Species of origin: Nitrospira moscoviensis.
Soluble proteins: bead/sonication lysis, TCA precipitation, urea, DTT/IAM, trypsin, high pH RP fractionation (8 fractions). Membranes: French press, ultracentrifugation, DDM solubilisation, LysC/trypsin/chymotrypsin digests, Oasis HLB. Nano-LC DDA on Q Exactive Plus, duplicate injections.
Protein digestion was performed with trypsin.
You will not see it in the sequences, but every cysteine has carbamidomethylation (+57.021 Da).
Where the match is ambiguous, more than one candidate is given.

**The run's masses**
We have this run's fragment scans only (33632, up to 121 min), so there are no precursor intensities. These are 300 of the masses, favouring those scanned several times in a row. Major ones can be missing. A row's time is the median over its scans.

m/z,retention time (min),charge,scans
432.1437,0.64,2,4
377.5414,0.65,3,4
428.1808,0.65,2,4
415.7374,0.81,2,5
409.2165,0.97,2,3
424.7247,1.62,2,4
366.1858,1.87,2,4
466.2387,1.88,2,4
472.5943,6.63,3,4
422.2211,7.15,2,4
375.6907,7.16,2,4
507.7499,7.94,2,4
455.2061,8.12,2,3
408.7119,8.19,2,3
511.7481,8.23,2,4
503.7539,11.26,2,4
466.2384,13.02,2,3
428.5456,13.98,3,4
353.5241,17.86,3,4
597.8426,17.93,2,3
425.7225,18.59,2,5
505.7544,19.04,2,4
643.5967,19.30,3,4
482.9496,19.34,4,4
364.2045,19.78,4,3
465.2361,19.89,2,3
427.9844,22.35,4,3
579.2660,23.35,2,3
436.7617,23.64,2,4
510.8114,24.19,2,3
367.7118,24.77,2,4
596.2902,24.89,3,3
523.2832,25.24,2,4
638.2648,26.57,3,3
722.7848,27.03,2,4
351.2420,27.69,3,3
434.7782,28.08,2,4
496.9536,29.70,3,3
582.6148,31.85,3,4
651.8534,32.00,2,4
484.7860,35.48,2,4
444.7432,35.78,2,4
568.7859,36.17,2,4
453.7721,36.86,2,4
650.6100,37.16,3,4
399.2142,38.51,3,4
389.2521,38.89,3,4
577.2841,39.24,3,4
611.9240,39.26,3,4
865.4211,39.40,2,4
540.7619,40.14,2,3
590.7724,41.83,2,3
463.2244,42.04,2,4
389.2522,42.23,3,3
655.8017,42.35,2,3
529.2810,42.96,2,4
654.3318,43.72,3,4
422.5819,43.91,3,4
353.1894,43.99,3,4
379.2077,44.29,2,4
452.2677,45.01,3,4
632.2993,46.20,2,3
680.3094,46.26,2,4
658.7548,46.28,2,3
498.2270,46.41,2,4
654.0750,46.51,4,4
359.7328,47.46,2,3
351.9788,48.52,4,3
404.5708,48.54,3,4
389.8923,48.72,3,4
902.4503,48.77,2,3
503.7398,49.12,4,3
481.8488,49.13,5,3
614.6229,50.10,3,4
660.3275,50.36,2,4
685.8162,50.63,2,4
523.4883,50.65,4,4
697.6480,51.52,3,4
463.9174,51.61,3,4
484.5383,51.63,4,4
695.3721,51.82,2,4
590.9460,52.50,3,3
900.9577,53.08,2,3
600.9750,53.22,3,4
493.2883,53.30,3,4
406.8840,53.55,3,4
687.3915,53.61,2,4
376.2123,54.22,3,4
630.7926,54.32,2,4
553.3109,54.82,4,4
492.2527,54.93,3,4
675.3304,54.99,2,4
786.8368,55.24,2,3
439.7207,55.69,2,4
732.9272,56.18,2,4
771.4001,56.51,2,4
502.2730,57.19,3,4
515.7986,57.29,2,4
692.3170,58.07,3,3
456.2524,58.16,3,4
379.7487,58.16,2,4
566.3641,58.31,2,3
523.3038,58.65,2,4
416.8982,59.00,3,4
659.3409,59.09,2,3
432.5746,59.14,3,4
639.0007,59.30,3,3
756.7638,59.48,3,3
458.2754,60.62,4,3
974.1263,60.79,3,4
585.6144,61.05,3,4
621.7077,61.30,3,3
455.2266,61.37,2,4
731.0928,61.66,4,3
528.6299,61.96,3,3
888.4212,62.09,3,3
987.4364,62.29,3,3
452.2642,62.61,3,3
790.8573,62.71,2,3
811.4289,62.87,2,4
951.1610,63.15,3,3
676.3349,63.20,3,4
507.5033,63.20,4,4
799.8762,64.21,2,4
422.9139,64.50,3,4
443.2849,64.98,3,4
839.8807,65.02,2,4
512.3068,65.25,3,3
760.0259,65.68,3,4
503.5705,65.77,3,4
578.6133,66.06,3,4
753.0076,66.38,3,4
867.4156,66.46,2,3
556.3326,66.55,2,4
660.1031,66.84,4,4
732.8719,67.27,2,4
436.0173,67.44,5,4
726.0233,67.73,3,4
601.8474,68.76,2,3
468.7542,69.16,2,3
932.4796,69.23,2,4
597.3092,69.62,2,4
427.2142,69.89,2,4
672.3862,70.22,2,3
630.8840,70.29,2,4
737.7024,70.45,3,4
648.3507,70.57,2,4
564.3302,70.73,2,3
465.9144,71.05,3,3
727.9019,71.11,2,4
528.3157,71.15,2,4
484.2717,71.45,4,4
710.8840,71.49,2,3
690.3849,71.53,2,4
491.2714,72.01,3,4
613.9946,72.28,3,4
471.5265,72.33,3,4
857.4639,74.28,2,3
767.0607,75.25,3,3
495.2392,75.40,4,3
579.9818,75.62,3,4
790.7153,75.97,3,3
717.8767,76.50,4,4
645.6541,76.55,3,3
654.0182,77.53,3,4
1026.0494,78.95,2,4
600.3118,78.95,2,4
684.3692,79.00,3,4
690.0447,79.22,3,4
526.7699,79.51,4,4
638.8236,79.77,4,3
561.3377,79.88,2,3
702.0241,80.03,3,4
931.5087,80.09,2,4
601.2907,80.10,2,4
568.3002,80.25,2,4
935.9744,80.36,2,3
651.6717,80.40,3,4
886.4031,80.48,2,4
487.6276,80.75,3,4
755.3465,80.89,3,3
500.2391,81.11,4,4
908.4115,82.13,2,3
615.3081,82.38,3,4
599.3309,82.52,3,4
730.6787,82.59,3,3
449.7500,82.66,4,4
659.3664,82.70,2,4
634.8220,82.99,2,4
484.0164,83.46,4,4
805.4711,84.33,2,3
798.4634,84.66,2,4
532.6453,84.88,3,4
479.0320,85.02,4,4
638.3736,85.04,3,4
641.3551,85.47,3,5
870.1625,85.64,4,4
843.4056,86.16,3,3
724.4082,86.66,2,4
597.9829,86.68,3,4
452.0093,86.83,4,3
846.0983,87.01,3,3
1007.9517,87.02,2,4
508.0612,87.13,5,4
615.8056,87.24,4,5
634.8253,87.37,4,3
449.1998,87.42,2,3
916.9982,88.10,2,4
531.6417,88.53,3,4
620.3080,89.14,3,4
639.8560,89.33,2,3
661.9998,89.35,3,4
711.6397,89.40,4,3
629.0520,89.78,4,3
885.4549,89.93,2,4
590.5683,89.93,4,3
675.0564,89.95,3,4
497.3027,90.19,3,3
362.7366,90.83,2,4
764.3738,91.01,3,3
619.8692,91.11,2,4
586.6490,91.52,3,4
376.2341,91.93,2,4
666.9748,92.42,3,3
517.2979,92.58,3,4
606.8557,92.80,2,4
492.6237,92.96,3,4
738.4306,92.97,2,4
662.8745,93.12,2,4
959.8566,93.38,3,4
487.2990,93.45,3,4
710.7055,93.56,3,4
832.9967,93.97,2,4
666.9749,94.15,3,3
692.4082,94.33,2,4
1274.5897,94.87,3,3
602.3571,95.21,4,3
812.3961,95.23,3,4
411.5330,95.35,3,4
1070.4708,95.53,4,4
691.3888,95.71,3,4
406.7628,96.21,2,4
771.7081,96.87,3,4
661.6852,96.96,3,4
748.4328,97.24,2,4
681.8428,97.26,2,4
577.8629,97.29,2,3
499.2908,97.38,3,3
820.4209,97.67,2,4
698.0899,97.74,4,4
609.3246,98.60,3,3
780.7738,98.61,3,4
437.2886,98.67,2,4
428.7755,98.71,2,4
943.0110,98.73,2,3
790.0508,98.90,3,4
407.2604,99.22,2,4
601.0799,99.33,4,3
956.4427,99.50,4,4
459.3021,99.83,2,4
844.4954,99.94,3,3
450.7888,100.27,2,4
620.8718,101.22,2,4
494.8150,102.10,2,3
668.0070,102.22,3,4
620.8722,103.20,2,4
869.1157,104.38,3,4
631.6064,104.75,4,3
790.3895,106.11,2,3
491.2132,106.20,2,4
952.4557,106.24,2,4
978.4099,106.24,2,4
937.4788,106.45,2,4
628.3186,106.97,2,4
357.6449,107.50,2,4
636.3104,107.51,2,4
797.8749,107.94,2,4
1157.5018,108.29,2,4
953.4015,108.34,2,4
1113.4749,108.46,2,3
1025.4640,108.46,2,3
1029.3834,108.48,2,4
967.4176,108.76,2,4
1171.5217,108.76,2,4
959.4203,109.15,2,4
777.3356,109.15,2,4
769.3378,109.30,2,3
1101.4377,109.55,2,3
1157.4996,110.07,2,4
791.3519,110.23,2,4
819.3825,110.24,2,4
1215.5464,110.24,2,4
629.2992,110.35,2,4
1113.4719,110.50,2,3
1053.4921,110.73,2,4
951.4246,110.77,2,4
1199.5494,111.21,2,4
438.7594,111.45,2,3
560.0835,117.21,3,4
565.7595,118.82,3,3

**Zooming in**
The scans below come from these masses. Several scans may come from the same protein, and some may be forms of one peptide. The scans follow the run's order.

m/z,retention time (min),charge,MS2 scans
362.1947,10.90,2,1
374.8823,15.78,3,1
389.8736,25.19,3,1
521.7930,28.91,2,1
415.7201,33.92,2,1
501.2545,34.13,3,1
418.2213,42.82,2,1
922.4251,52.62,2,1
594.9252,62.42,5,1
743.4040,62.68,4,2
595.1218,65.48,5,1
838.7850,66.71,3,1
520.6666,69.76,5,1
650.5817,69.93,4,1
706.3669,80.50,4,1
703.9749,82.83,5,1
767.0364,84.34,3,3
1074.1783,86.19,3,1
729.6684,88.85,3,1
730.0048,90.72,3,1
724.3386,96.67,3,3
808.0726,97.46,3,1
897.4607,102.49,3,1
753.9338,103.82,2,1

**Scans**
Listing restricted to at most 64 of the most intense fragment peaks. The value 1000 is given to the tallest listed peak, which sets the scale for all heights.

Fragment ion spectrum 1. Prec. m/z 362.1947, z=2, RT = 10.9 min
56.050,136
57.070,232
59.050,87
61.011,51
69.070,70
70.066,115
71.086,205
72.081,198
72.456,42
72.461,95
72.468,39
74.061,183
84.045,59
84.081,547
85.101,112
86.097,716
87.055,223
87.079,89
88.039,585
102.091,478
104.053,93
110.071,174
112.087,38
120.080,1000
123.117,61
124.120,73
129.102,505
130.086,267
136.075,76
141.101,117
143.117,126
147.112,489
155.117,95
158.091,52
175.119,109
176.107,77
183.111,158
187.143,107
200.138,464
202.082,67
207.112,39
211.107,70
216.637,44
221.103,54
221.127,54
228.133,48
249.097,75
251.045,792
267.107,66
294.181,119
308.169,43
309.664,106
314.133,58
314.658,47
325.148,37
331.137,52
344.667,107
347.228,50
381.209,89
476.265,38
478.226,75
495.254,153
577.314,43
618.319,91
Top candidate: AGMVAFK (prob. 75%); or anything else (prob. 25%)
Source protein: Putative Murein hydrolase EnvC (NITMOv2_3559, A0A0K2GG90), if the peptide is right
Fragment annotation: 147.112 is y1, 294.181 is y2, 129.102 is y1-18, 130.086 is y1-17, 72.081 is imm. V, 84.081 is imm. K-17, 104.053 is imm. M, 120.080 is imm. F

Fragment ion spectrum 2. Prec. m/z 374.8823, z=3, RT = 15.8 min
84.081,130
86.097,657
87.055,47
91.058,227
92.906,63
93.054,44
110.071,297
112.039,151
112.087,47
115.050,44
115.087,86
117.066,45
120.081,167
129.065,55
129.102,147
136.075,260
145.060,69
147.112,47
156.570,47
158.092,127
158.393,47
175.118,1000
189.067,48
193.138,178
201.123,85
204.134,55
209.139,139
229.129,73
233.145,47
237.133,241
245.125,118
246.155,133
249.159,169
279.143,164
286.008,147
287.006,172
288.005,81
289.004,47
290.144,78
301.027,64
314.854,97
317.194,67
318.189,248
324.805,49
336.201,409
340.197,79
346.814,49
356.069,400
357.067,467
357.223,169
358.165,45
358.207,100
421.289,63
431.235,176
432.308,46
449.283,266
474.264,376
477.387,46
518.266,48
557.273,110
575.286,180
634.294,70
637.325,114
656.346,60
Top candidate: HVVIVGSGGAAR (prob. 99%)
Source protein: Shikimate dehydrogenase (NADP(+)) (aroE, A0A0K2G7A2)
Fragment annotation: 175.118 is y1, 246.155 is y2, 317.194 is y3, 431.235 is y5, 518.266 is y6, 575.286 is y7, 237.133 is b2, 336.201 is b3, 449.283 is b4, 158.092 is y1-17, 229.129 is y2-17, 557.273 is y7-18, 279.143 is y7-18^2, 656.346 is y8-18, 318.189 is b3-18, 209.139 is a2, 421.289 is a4, 87.055 is internal-GG-28, 115.050 is internal-GG, 117.066 is internal-GS-28, 129.065 is internal-GA, 145.060 is internal-GS, 86.097 is imm. L/I, 110.071 is imm. H, 112.087 is imm. R-17

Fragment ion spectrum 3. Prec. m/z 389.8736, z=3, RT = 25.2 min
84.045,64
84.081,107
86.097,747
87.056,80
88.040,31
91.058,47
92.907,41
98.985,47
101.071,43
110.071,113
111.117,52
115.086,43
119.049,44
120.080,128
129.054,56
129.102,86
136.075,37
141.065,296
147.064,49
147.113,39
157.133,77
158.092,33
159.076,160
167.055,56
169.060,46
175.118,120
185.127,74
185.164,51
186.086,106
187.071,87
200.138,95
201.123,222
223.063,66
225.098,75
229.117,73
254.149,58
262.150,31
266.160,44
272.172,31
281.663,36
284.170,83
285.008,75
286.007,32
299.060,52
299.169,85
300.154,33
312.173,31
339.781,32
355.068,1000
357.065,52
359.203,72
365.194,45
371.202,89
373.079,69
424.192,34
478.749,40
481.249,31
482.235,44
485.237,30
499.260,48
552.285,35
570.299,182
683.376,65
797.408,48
Top candidate: ADLANLAQSHK (prob. 99%)
Source protein: Aconitate hydratase A (acnA, A0A0K2G845)
Fragment annotation: 147.113 is y1, 284.170 is y2, 371.202 is y3, 499.260 is y4, 570.299 is y5, 683.376 is y6, 187.071 is b2, 300.154 is b3, 485.237 is b5, 797.408 is b8, 129.102 is y1-18, 266.160 is y2-18, 481.249 is y4-18, 482.235 is y4-17, 552.285 is y5-18, 169.060 is b2-18, 159.076 is a2, 299.169 is internal-LAN, 424.192 is internal-AQSH, 84.045 is imm. Q-17, 84.081 is imm. K-17, 86.097 is imm. L/I, 87.056 is imm. N, 88.040 is imm. D, 101.071 is imm. Q, 110.071 is imm. H

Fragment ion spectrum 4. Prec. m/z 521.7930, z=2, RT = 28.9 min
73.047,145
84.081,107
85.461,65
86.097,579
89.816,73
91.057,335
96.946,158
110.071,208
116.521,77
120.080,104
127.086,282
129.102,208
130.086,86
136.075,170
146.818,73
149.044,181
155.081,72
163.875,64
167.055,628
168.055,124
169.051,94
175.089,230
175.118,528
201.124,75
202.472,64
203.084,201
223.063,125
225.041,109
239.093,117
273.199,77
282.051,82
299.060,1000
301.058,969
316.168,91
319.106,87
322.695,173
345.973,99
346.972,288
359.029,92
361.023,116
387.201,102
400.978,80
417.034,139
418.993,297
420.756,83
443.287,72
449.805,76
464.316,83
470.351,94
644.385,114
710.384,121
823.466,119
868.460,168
Top candidate: AMLALRPDR (prob. 98%)
Source protein: Aconitate hydratase A (acnA, A0A0K2G845)
Fragment annotation: 175.118 is y1, 420.756 is y7^2, 203.084 is b2, 316.168 is b3, 387.201 is b4, 868.460 is b8, 710.384 is y6-17, 823.466 is y7-17, 175.089 is a2, 86.097 is imm. L/I

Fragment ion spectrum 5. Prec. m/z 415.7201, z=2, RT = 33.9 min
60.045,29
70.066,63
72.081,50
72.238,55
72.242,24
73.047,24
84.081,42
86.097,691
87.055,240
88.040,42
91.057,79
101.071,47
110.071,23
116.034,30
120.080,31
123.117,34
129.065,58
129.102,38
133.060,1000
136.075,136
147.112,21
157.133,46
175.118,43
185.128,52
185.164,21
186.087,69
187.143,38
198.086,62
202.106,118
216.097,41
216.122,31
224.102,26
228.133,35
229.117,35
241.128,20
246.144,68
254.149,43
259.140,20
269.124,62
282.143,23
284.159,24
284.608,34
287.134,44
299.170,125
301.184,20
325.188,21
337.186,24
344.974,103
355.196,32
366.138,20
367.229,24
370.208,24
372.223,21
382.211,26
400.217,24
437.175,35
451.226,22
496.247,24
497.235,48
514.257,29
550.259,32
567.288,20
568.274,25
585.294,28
Top candidate: AGSALNALN (prob. 99%)
Source protein: Aconitate hydratase A (acnA, A0A0K2G845)
Fragment annotation: 133.060 is y1, 246.144 is y2, 129.065 is b2, 216.097 is b3, 287.134 is b4, 400.217 is b5, 514.257 is b6, 585.294 is b7, 116.034 is y1-17, 228.133 is y2-18, 229.117 is y2-17, 299.170 is y3-18, 198.086 is b3-18, 269.124 is b4-18, 382.211 is b5-18, 496.247 is b6-18, 497.235 is b6-17, 567.288 is b7-18, 568.274 is b7-17, 101.071 is a2, 259.140 is a4, 372.223 is a5, 157.133 is internal-AL-28, 185.128 is internal-AL, 186.087 is internal-NA, 370.208 is internal-ALNA, 60.045 is imm. S, 86.097 is imm. L/I, 87.055 is imm. N

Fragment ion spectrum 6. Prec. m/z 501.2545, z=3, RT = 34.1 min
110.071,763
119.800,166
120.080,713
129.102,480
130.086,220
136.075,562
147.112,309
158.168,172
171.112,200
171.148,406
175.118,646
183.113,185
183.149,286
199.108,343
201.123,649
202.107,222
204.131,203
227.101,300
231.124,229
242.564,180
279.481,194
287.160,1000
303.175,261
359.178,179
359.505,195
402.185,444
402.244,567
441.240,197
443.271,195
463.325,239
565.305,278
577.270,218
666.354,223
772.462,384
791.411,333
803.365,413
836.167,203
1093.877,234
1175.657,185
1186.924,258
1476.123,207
Top candidate: (-17.03)-QKHPTFNTYVQR (prob. 90%)
Source protein: Putative Murein hydrolase EnvC (NITMOv2_3559, A0A0K2GG90)
Fragment annotation: 175.118 is y1, 303.175 is y2, 402.244 is y3, 565.305 is y4, 666.354 is y5, 359.178 is b3-18, 110.071 is imm. H, 120.080 is imm. F, 136.075 is imm. Y

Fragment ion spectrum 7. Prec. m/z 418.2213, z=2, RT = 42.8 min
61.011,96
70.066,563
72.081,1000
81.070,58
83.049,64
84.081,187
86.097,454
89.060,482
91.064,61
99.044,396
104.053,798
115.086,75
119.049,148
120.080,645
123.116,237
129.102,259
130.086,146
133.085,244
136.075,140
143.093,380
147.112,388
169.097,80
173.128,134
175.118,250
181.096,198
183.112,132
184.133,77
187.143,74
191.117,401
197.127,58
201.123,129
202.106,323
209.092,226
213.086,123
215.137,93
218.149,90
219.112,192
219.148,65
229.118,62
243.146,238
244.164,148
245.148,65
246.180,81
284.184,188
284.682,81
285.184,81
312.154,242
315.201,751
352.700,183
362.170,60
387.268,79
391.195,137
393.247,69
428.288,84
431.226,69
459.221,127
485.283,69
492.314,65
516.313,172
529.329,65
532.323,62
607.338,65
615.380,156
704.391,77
Top candidate: MPDVFVK (prob. 99%)
Source protein: Aconitate hydratase A (acnA, A0A0K2G845)
Fragment annotation: 147.112 is y1, 246.180 is y2, 393.247 is y3, 492.314 is y4, 607.338 is y5, 704.391 is y6, 352.700 is y6^2, 129.102 is y1-18, 130.086 is y1-17, 312.154 is internal-PDV, 362.170 is internal-DVF, 459.221 is internal-PDVF, 70.066 is imm. P, 72.081 is imm. V, 84.081 is imm. K-17, 104.053 is imm. M, 120.080 is imm. F

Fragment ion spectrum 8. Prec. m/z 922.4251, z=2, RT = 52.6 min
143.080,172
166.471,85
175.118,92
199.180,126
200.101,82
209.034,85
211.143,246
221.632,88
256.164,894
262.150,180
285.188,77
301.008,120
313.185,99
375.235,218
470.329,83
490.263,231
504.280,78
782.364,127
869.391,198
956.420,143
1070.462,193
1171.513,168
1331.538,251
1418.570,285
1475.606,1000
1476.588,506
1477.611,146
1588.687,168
Top candidate: AALIGSCTNSSYEDISR (prob. 99%)
Source protein: Aconitate hydratase A (acnA, A0A0K2G845)
Fragment annotation: 175.118 is y1, 262.150 is y2, 375.235 is y3, 490.263 is y4, 782.364 is y6, 869.391 is y7, 956.420 is y8, 1070.462 is y9, 1171.513 is y10, 1331.538 is y11, 1418.570 is y12, 1475.606 is y13, 1588.687 is y14, 143.080 is b2, 256.164 is b3

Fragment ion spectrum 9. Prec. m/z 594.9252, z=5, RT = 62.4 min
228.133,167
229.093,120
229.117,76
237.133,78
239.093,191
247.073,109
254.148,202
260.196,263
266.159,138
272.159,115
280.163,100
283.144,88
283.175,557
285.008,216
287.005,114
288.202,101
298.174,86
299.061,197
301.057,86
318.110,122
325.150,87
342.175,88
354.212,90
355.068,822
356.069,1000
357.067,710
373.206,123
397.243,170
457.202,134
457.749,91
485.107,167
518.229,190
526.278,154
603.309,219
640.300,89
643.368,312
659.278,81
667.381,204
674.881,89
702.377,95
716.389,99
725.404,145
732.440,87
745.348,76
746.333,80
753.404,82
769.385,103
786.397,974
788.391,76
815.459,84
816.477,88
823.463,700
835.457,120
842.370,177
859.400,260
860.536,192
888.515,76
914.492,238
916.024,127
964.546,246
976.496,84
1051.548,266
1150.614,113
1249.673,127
Top candidate: LSAMDLNNLAPGKPVTVVVHKPNGEEIK (prob. 99%)
Source protein: Aconitate hydratase A (acnA, A0A0K2G845)
Fragment annotation: 260.196 is y2, 786.397 is y7, 914.492 is y8, 457.749 is y8^2, 1051.548 is y9, 526.278 is y9^2, 1150.614 is y10, 1249.673 is y11, 674.881 is y12^2, 725.404 is y13^2, 823.463 is y15^2, 916.024 is y17^2, 964.546 is y18^2, 643.368 is y18^3, 272.159 is b3, 518.229 is b5, 745.348 is b7, 859.400 is b8, 254.148 is b3-18, 842.370 is b8-17, 228.133 is internal-LN, 229.093 is internal-NN, 229.117 is internal-DL, 237.133 is internal-VH, 247.073 is internal-MD, 266.159 is internal-HK, 280.163 is internal-PVT-18, 283.175 is internal-PGK, 298.174 is internal-PVT, 318.110 is internal-AMD, 342.175 is internal-LNN, 354.212 is internal-APGK, 397.243 is internal-PVTV, 457.202 is internal-DLNN

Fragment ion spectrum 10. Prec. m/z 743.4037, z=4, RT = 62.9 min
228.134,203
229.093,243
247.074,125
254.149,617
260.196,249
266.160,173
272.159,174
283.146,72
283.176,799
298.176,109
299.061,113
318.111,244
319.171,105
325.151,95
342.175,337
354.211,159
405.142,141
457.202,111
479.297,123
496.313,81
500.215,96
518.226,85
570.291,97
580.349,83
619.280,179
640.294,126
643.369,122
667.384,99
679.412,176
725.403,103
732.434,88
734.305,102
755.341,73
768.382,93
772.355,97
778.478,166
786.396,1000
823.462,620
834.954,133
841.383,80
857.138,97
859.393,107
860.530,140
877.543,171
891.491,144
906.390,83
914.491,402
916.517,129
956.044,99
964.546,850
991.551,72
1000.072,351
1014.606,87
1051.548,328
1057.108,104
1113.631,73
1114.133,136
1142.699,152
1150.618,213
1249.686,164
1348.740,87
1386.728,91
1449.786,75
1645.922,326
The same neutral mass as scan 9, in a different charge state and at about the same time. Recurring here: that scan's y8, y9, y10, y11, y13^2, y15^2, y18^2 and y18^3.
Top candidate: LSAMDLNNLAPGKPVTVVVHKPNGEEIK (prob. 99%)
Source protein: Aconitate hydratase A (acnA, A0A0K2G845)
Fragment annotation: 260.196 is y2, 786.396 is y7, 914.491 is y8, 1051.548 is y9, 1150.618 is y10, 1249.686 is y11, 1348.740 is y12, 1449.786 is y13, 725.403 is y13^2, 1645.922 is y15, 823.462 is y15^2, 964.546 is y18^2, 643.369 is y18^3, 1000.072 is y19^2, 1113.631 is y21^2, 272.159 is b3, 518.226 is b5, 859.393 is b8, 768.382 is y7-18, 991.551 is y19-17^2, 254.149 is b3-18, 500.215 is b5-18, 841.383 is b8-18, 228.134 is internal-LN, 229.093 is internal-NN, 247.074 is internal-MD, 266.160 is internal-HK, 283.176 is internal-PGK, 298.176 is internal-PVT, 318.111 is internal-AMD, 342.175 is internal-LNN, 354.211 is internal-APGK, 405.142 is internal-SAMD, 457.202 is internal-DLNN, 479.297 is internal-PGKPV, 496.313 is internal-PVTVV, 640.294 is internal-PNGEEI, 1114.133 is y21^2 13C

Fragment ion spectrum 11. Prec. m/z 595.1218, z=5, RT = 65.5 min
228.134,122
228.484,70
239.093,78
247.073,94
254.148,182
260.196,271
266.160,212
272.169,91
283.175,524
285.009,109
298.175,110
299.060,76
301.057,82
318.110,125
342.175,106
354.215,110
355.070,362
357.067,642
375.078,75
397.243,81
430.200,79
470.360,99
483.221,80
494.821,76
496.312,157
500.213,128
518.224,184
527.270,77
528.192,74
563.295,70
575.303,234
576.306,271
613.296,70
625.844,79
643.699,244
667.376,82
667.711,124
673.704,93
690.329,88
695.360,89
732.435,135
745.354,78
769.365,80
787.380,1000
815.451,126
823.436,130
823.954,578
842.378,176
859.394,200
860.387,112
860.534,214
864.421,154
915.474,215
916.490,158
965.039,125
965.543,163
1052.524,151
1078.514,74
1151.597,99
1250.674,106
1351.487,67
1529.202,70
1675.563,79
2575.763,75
Compared with scan 9, the neutral mass is about 0.98 Da heavier. Shared peaks include that scan's b5, b7, b8 and y2. Moved by the same mass: that scan's y7 to 787.380, y8 to 915.474, y9 to 1052.524, y10 to 1151.597, y11 to 1250.674.
Top candidate: LSAMDLNNLAPGKPVTVVVHKPN(+0.98)GEEIK (prob. 99%)
Source protein: Aconitate hydratase A (acnA, A0A0K2G845)
Fragment annotation: 260.196 is y2, 575.303 is y5, 690.329 is y6, 787.380 is y7, 915.474 is y8, 1052.524 is y9, 1151.597 is y10, 576.306 is y10^2, 1250.674 is y11, 625.844 is y11^2, 823.954 is y15^2, 965.039 is y18^2, 643.699 is y18^3, 667.376 is y19^3, 518.224 is b5, 745.354 is b7, 859.394 is b8, 769.365 is y7-18, 815.451 is y15-17^2, 254.148 is b3-18, 500.213 is b5-18, 613.296 is b6-18, 842.378 is b8-17, 228.134 is internal-LN, 247.073 is internal-MD, 266.160 is internal-HK, 283.175 is internal-PGK, 298.175 is internal-PVT, 318.110 is internal-AMD, 342.175 is internal-LNN, 354.215 is internal-APGK, 397.243 is internal-PVTV, 496.312 is internal-PVTVV, 528.192 is internal-PN(+0.98)GEE, 667.711 is y19^3 13C, 965.543 is y18^2 13C

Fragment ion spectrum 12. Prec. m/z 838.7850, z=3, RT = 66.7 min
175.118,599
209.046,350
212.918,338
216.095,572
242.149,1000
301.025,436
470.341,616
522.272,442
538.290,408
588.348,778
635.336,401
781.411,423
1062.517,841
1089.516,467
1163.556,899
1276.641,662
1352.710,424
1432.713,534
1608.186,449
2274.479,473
Top candidate: IGAVNTIVADKGVLTGSNTDATGALR (prob. 90%)
Source protein: Shikimate dehydrogenase (NADP(+)) (aroE, A0A0K2G7A2)
Fragment annotation: 175.118 is y1, 588.348 is y6, 1062.517 is y11, 1163.556 is y12, 1276.641 is y13, 1432.713 is y15, 242.149 is b3, 538.290 is b6-18, 216.095 is internal-NT

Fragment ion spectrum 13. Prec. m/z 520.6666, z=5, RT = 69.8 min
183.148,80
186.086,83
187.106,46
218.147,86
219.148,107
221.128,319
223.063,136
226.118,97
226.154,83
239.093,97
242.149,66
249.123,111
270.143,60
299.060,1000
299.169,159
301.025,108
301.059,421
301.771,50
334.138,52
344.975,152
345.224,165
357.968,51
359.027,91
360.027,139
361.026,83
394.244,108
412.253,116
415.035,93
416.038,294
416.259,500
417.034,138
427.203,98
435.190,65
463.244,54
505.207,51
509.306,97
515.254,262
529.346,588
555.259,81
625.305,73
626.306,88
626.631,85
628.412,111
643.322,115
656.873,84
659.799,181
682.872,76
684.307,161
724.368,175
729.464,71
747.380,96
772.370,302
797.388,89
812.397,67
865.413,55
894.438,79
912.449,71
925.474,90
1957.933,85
Top candidate: QGILPLTFADPKDYDKIEQHDR (prob. 99%)
Source protein: Aconitate hydratase A (acnA, A0A0K2G845)
Fragment annotation: 427.203 is y3, 555.259 is y4, 684.307 is y5, 797.388 is y6, 925.474 is y7, 463.244 is y7^2, 659.799 is y10^2, 772.370 is y12^2, 515.254 is y12^3, 865.413 is y14^2, 626.306 is y15^3, 186.086 is b2, 299.169 is b3, 412.253 is b4, 509.306 is b5, 334.138 is y5-17^2, 394.244 is b4-18
Probably mixed in: GVHTFTVSTVIAGLR, charge 3, m/z 519.96; its peaks: 345.224 is y3, 416.259 is y4, 529.346 is y5, 628.412 is y6, 643.322 is b6, 729.464 is y7

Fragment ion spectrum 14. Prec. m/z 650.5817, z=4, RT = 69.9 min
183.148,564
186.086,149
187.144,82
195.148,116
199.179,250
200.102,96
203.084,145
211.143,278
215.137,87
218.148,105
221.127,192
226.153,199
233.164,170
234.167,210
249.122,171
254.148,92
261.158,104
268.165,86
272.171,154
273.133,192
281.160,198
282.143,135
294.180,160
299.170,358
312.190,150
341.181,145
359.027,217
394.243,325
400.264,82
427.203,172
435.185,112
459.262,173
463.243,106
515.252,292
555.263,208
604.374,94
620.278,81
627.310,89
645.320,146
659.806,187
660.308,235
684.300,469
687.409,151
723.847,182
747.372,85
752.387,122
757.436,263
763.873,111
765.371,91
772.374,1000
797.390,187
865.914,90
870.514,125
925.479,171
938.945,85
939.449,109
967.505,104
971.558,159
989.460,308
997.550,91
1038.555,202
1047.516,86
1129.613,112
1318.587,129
Same neutral mass as scan 13, at another charge and at about the same time. Recurring here: that scan's y4, y5, y6, y7, y7^2, y10^2, y12^2 and y12^3.
Top candidate: QGILPLTFADPKDYDKIEQHDR (prob. 99%)
Source protein: Aconitate hydratase A (acnA, A0A0K2G845)
Fragment annotation: 427.203 is y3, 555.263 is y4, 684.300 is y5, 797.390 is y6, 925.479 is y7, 463.243 is y7^2, 1318.587 is y10, 659.806 is y10^2, 723.847 is y11^2, 772.374 is y12^2, 515.252 is y12^3, 938.945 is y15^2, 989.460 is y16^2, 186.086 is b2, 299.170 is b3, 870.514 is b8, 763.873 is y12-17^2, 281.160 is b3-18, 282.143 is b3-17, 394.243 is b4-18, 604.374 is b6-18, 1038.555 is b10-18, 183.148 is internal-LP-28, 187.144 is internal-LT-28, 211.143 is internal-LP, 215.137 is internal-LT, 221.127 is internal-TF-28, 226.153 is internal-PK, 249.122 is internal-TF, 294.180 is internal-PLT-18, 312.190 is internal-PLT, 341.181 is internal-DPK, 435.185 is internal-TFAD, 645.320 is internal-PLTFAD, 660.308 is y10^2 13C, 939.449 is y15^2 13C

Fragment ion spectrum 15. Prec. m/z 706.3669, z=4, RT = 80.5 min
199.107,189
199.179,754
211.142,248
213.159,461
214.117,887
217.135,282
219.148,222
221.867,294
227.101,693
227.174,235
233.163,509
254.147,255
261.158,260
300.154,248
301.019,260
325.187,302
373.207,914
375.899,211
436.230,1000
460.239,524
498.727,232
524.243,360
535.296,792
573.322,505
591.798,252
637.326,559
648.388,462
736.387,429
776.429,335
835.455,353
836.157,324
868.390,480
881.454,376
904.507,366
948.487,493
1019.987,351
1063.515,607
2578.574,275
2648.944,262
Top candidate: ADLANLAQSHKELLAADPEVYLSPEK (prob. 90%)
Source protein: Aconitate hydratase A (acnA, A0A0K2G845)
Fragment annotation: 373.207 is y3, 460.239 is y4, 573.322 is y5, 736.387 is y6, 835.455 is y7, 300.154 is b3, 881.454 is b17^2

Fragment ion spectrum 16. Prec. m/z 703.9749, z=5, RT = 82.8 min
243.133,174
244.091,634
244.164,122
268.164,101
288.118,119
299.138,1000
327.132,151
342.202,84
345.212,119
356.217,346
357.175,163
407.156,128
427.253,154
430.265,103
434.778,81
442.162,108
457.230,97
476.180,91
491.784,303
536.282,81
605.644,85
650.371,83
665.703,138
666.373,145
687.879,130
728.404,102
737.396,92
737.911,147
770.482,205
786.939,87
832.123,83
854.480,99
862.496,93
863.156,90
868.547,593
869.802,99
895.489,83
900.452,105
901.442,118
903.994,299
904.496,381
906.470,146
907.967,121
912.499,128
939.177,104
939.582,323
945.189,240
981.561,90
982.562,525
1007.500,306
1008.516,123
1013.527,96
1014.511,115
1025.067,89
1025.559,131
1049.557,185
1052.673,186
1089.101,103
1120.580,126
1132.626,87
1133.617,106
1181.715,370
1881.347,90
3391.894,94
Top candidate: YYDQIVEIDLSKLEPHVVGPHTPDLARPVSK (prob. 90%)
Source protein: Aconitate hydratase A (acnA, A0A0K2G845)
Fragment annotation: 430.265 is y4, 770.482 is y7, 982.562 is y9, 491.784 is y9^2, 687.879 is y13^2, 737.396 is y14^2, 786.939 is y15^2, 903.994 is y17^2, 1025.067 is y19^2, 1089.101 is y20^2, 1132.626 is y21^2, 945.189 is y26^3, 1025.559 is y28^3, 327.132 is b2, 442.162 is b3, 650.371 is y12-18^2, 728.404 is y14-18^2, 895.489 is y17-17^2, 1013.527 is b17-17^2, 299.138 is a2, 342.202 is internal-IVE, 357.175 is internal-DQI, 407.156 is internal-YDQ, 457.230 is internal-VEID, 904.496 is y17^2 13C

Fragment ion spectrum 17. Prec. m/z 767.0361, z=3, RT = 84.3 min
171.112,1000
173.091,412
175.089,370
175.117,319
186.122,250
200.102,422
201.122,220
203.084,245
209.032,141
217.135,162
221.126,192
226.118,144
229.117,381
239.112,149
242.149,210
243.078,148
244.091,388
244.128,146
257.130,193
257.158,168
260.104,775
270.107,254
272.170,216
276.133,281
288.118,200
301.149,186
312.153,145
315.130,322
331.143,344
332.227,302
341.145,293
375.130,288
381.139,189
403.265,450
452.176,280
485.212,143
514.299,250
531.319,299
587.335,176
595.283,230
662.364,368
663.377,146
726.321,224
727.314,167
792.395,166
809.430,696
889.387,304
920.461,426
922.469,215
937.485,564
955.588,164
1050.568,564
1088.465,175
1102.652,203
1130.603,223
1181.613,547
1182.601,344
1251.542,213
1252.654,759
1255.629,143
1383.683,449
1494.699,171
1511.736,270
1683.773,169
Top candidate: VAMQDATAQMAMLQFMQAGKK (prob. 99%)
Source protein: Aconitate hydratase A (acnA, A0A0K2G845)
Fragment annotation: 332.227 is y3, 403.265 is y4, 531.319 is y5, 662.364 is y6, 809.430 is y7, 937.485 is y8, 1050.568 is y9, 1181.613 is y10, 1252.654 is y11, 1383.683 is y12, 1511.736 is y13, 171.112 is b2, 514.299 is y5-17, 792.395 is y7-17, 920.461 is y8-17, 1494.699 is y13-17, 226.118 is internal-ATA-18, 244.128 is internal-ATA, 257.158 is internal-AGK, 270.107 is internal-DAT-18, 288.118 is internal-DAT, 301.149 is internal-TAQ, 315.130 is internal-QDA, 331.143 is internal-AMQ, 375.130 is internal-MQD

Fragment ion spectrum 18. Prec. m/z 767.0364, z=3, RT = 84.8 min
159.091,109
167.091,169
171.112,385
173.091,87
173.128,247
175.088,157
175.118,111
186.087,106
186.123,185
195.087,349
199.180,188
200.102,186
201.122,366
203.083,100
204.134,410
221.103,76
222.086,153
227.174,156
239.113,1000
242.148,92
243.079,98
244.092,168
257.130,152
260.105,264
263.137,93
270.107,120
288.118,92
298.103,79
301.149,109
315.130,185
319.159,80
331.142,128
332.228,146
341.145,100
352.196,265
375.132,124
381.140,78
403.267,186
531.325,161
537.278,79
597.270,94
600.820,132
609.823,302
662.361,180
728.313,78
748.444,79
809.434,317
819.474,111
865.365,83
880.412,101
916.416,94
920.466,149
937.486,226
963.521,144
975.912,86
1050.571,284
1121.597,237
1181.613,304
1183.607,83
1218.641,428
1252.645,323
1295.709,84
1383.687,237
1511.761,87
Same precursor as scan 17 and at about the same time. Recurring here: that scan's y6, y7, y8, y9, y10, y11, y12 and y13.
Top candidate: VAMQDATAQMAMLQFMQAGKK (prob. 95%)
Source protein: Aconitate hydratase A (acnA, A0A0K2G845)
Fragment annotation: 332.228 is y3, 403.267 is y4, 531.325 is y5, 662.361 is y6, 809.434 is y7, 937.486 is y8, 1050.571 is y9, 1181.613 is y10, 1252.645 is y11, 1383.687 is y12, 1511.761 is y13, 171.112 is b2, 916.416 is b9, 920.466 is y8-17, 270.107 is internal-DAT-18, 288.118 is internal-DAT, 301.149 is internal-TAQ, 315.130 is internal-QDA, 331.142 is internal-AMQ, 375.132 is internal-MQD
Probably mixed in: THIGQEVDFTWTHM(+15.99)FMDGK, charge 3, m/z 766.00; its peaks: 204.134 is y2, 239.113 is b2, 319.159 is y3, 352.196 is b3, 537.278 is b5, 597.270 is y5, 880.412 is b8

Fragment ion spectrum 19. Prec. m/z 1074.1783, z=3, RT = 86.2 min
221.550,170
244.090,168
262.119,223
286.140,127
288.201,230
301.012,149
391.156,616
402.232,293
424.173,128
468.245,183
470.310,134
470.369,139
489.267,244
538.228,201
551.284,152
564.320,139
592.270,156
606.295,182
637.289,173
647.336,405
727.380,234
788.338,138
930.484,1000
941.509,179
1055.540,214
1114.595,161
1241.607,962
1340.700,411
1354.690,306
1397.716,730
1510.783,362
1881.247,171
Top candidate: VGEQVAEGHPIGETGDTGMIGENTLYFELR isolated at M+1 (prob. 90%)
Source protein: Putative Murein hydrolase EnvC (NITMOv2_3559, A0A0K2GG90)
Fragment annotation: 288.201 is y2, 564.320 is y4, 727.380 is y5, 941.509 is y7, 1055.540 is y8, 1241.607 is y10, 1354.690 is y11, 286.140 is b3

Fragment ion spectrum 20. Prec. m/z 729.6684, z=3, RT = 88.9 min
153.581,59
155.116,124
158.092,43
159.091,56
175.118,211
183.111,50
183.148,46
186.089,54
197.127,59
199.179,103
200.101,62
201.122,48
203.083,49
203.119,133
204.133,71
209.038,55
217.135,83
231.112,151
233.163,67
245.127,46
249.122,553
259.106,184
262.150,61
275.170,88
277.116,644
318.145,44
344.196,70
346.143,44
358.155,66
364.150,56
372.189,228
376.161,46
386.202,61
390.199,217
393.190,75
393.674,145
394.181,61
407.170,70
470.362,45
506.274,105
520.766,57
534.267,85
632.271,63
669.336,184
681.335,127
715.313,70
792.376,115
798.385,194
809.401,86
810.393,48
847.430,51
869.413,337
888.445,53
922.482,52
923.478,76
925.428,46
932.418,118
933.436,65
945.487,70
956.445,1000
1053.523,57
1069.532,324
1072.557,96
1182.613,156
Top candidate: VAM(+15.99)QDATAQMAMLQFMQAGK (prob. 90%)
Source protein: Aconitate hydratase A (acnA, A0A0K2G845)
Fragment annotation: 204.133 is y2, 275.170 is y3, 534.267 is y5, 681.335 is y6, 809.401 is y7, 922.482 is y8, 1053.523 is y9, 318.145 is b3, 632.271 is b6, 932.418 is b9, 386.202 is y4-17, 792.376 is y7-17, 715.313 is b7-18
Probably mixed in: EFLLSAEYIMSR, charge 2, m/z 729.87; its peaks: 175.118 is y1, 262.150 is y2, 277.116 is b2, 390.199 is b3, 393.190 is y3, 506.274 is y4, 669.336 is y5, 869.413 is y7, 956.445 is y8, 1069.532 is y9, 1182.613 is y10

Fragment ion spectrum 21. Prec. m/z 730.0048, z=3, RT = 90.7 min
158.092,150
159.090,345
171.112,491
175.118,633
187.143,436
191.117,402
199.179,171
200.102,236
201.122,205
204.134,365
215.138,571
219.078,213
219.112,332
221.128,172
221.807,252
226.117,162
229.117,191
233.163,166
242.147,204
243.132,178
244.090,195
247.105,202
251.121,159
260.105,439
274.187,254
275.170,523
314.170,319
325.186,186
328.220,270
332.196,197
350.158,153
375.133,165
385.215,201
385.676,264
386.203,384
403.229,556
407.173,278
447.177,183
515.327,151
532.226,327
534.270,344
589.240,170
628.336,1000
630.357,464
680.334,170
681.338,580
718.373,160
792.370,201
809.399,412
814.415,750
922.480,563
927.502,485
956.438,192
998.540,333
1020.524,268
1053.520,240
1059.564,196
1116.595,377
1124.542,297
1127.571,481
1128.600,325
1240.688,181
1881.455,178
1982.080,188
Top candidate: VAMQDATAQM(+15.99)AMLQFMQAGK isolated at M+1 (prob. 85%); or VAM(+15.99)QDATAQMAMLQFMQAGK isolated at M+1 (prob. 15%)
Too few site-determining ions to place the modification firmly.
Source protein: Aconitate hydratase A (acnA, A0A0K2G845)
Fragment annotation for the first candidate: 204.134 is y2, 275.170 is y3, 403.229 is y4, 534.270 is y5, 681.338 is y6, 809.399 is y7, 922.480 is y8, 1053.520 is y9, 171.112 is b2, 386.203 is y4-17, 792.370 is y7-17, 375.133 is internal-MQD, 407.173 is internal-QFM

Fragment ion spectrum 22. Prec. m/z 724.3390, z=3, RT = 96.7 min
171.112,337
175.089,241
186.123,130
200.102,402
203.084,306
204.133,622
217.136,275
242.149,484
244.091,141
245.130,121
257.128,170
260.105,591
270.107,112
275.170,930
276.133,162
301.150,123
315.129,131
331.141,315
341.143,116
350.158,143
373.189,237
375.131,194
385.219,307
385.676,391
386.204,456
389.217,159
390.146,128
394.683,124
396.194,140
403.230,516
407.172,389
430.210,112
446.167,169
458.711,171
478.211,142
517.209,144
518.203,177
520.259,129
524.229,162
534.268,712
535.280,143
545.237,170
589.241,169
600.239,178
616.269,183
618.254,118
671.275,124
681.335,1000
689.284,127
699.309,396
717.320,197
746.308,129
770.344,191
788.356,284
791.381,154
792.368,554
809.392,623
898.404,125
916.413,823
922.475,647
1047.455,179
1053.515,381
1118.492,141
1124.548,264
Against scan 20, this peptide measures about 15.99 Da lighter. The peaks in common include scan 20's y2, y3, y5, y6, y7, y8 and y9. Moved by the same mass: that scan's b6 to 616.269, b9 to 916.413.
Top candidate: VAMQDATAQMAMLQFMQAGK (prob. 99%)
Source protein: Aconitate hydratase A (acnA, A0A0K2G845)
Fragment annotation: 204.133 is y2, 275.170 is y3, 403.230 is y4, 534.268 is y5, 681.335 is y6, 809.392 is y7, 922.475 is y8, 1053.515 is y9, 1124.548 is y10, 171.112 is b2, 430.210 is b4, 545.237 is b5, 616.269 is b6, 717.320 is b7, 788.356 is b8, 916.413 is b9, 1047.455 is b10, 1118.492 is b11, 186.123 is y2-18, 385.219 is y4-18, 386.204 is y4-17, 792.368 is y7-17, 699.309 is b7-18, 770.344 is b8-18, 898.404 is b9-18, 175.089 is internal-AM-28, 200.102 is internal-AQ, 203.084 is internal-AM, 217.136 is internal-ML-28, 242.149 is internal-LQ, 244.091 is internal-QD, 245.130 is internal-ML, 260.105 is internal-MQ, 276.133 is internal-QF, 301.150 is internal-TAQ, 315.129 is internal-QDA, 331.141 is internal-AMQ, 373.189 is internal-MLQ, 375.131 is internal-MQD, 389.217 is internal-LQF, 407.172 is internal-QFM, 446.167 is internal-AMQD, 478.211 is internal-FMQA, 520.259 is internal-MLQF

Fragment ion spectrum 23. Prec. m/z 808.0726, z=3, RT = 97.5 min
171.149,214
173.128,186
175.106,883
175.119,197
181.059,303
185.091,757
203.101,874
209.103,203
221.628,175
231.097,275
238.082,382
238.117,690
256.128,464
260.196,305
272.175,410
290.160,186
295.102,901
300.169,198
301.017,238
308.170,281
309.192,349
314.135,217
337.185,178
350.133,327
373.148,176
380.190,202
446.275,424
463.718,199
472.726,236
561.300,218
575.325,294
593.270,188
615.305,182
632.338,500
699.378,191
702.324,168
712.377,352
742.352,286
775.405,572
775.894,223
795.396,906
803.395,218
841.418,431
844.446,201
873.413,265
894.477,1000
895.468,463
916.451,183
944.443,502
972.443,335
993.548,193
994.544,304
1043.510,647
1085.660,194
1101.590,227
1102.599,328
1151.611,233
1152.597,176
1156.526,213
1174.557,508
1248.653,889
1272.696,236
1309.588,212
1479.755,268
Top candidate: TTEGSFIHAVMPGTVVYADWLK (prob. 99%)
Source protein: Putative Murein hydrolase EnvC (NITMOv2_3559, A0A0K2GG90)
Fragment annotation: 260.196 is y2, 446.275 is y3, 561.300 is y4, 632.338 is y5, 795.396 is y6, 894.477 is y7, 993.548 is y8, 1151.611 is y10, 1248.653 is y11, 775.405 is y14^2, 203.101 is b2, 873.413 is b8, 944.443 is b9, 472.726 is b9^2, 1043.510 is b10, 1174.557 is b11, 615.305 is y5-17, 185.091 is b2-18, 314.135 is b3-18, 463.718 is b9-18^2, 1156.526 is b11-18, 175.106 is a2, 916.451 is a9, 209.103 is internal-HA, 231.097 is internal-TE, 238.117 is internal-PGT-18, 256.128 is internal-PGT, 272.175 is internal-WL-28, 300.169 is internal-WL, 308.170 is internal-HAV, 350.133 is internal-YAD, 373.148 is internal-ADW

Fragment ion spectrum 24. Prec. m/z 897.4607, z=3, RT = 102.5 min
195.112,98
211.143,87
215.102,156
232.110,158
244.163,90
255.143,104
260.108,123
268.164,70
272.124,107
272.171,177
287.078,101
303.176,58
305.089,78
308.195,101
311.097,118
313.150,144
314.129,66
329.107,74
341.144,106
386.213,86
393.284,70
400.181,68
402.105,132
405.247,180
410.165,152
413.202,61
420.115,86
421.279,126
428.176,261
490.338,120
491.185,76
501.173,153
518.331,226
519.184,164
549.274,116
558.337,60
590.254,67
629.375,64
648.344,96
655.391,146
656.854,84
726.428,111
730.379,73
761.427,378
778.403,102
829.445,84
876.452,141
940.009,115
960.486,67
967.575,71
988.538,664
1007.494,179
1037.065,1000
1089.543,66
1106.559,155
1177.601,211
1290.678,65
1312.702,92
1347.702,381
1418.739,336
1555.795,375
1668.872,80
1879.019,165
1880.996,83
Top candidate: VDGSCVPPPLLHAGLAVMDIVYNPR (prob. 99%)
Source protein: Shikimate dehydrogenase (NADP(+)) (aroE, A0A0K2G7A2)
Fragment annotation: 272.171 is y2, 386.213 is y3, 549.274 is y4, 648.344 is y5, 761.427 is y6, 876.452 is y7, 1007.494 is y8, 1106.559 is y9, 1177.601 is y10, 1290.678 is y11, 1347.702 is y12, 1418.739 is y13, 1555.795 is y14, 778.403 is y14^2, 1668.872 is y15, 1879.019 is y17, 940.009 is y17^2, 988.538 is y18^2, 1037.065 is y19^2, 215.102 is b2, 272.124 is b3, 519.184 is b5, 255.143 is y2-17, 1089.543 is y9-17, 341.144 is b4-18, 501.173 is b5-18, 195.112 is internal-PP, 211.143 is internal-PL, 287.078 is internal-GSC-18, 305.089 is internal-GSC, 308.195 is internal-PPL, 405.247 is internal-PPPL, 420.115 is internal-DGSC, 421.279 is internal-PPLL, 518.331 is internal-PPPLL, 558.337 is internal-PPLLH, 629.375 is internal-PPLLHA, 655.391 is internal-PPPLLH

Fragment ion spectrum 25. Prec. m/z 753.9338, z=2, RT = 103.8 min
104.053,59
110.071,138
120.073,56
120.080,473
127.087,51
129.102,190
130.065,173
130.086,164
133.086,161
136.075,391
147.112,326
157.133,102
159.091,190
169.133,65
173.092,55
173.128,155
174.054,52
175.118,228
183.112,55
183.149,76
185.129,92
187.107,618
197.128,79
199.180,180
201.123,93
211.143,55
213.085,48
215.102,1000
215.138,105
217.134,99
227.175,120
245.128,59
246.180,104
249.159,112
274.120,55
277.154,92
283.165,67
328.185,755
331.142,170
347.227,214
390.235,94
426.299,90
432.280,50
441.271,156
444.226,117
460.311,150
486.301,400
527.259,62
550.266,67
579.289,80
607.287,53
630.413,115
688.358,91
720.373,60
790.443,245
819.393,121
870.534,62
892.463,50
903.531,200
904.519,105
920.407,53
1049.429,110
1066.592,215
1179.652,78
Top candidate: DVILYLCGLLTVK (prob. 99%)
Source protein: Aconitate hydratase A (acnA, A0A0K2G845)
Fragment annotation: 147.112 is y1, 246.180 is y2, 347.227 is y3, 460.311 is y4, 630.413 is y6, 790.443 is y7, 903.531 is y8, 1066.592 is y9, 215.102 is b2, 328.185 is b3, 441.271 is b4, 129.102 is y1-18, 130.086 is y1-17, 187.107 is a2, 173.128 is internal-TV-28, 183.112 is internal-TV-18, 197.128 is internal-LT-18, 199.180 is internal-IL-28, 201.123 is internal-TV, 215.138 is internal-LT, 227.175 is internal-IL, 249.159 is internal-LY-28, 274.120 is internal-LC, 277.154 is internal-LY, 331.142 is internal-LCG, 390.235 is internal-ILY, 444.226 is internal-LCGL, 550.266 is internal-LYLC, 136.075 is imm. Y

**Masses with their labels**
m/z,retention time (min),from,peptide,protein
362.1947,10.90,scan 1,AGMVAFK (uncertain),"Putative Murein hydrolase EnvC (A0A0K2GG90), if the peptide is right"
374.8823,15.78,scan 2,HVVIVGSGGAAR,aroE
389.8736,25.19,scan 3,ADLANLAQSHK,acnA
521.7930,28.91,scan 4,AMLALRPDR,acnA
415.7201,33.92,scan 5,AGSALNALN,acnA
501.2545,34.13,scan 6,(-17.03)-QKHPTFNTYVQR,Putative Murein hydrolase EnvC (A0A0K2GG90)
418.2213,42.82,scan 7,MPDVFVK,acnA
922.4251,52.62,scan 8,AALIGSCTNSSYEDISR,acnA
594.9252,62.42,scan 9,LSAMDLNNLAPGKPVTVVVHKPNGEEIK,acnA
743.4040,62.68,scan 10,LSAMDLNNLAPGKPVTVVVHKPNGEEIK,acnA
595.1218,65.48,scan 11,LSAMDLNNLAPGKPVTVVVHKPN(+0.98)GEEIK,acnA
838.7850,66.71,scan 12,IGAVNTIVADKGVLTGSNTDATGALR,aroE
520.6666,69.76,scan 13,QGILPLTFADPKDYDKIEQHDR,acnA
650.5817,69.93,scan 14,QGILPLTFADPKDYDKIEQHDR,acnA
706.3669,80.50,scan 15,ADLANLAQSHKELLAADPEVYLSPEK,acnA
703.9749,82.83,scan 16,YYDQIVEIDLSKLEPHVVGPHTPDLARPVSK,acnA
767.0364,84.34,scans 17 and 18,VAMQDATAQMAMLQFMQAGKK,acnA
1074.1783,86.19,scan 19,VGEQVAEGHPIGETGDTGMIGENTLYFELR isolated at M+1,Putative Murein hydrolase EnvC (A0A0K2GG90)
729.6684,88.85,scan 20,VAM(+15.99)QDATAQMAMLQFMQAGK,acnA
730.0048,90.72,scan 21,VAMQDATAQM(+15.99)AMLQFMQAGK isolated at M+1 (site uncertain),acnA
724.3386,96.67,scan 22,VAMQDATAQMAMLQFMQAGK,acnA
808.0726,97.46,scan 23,TTEGSFIHAVMPGTVVYADWLK,Putative Murein hydrolase EnvC (A0A0K2GG90)
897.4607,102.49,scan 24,VDGSCVPPPLLHAGLAVMDIVYNPR,aroE
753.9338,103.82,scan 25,DVILYLCGLLTVK,acnA

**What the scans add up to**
- Scans 2, 12 and 24: 3 peptides of Shikimate dehydrogenase (NADP(+)) (aroE, A0A0K2G7A2). These scans cover residues 90-115, 128-139 and 211-235 of its 287 residues.
- Scans 3, 4, 5, 7, 8, 9, 10, 11, 13, 14, 15, 16, 17, 18, 20, 21, 22 and 25: 12 peptides of Aconitate hydratase A (acnA, A0A0K2G845). These scans cover residues 13-19, 52-81, 211-223, 278-334, 350-366, 674-723 and 740-748 of its 748 residues.
- Scans 6, 19 and 23: 3 peptides of Putative Murein hydrolase EnvC (NITMOv2_3559, A0A0K2GG90). These scans cover residues 282-293, 300-321 and 349-378 of its 393 residues. Scan 1 may belong here too.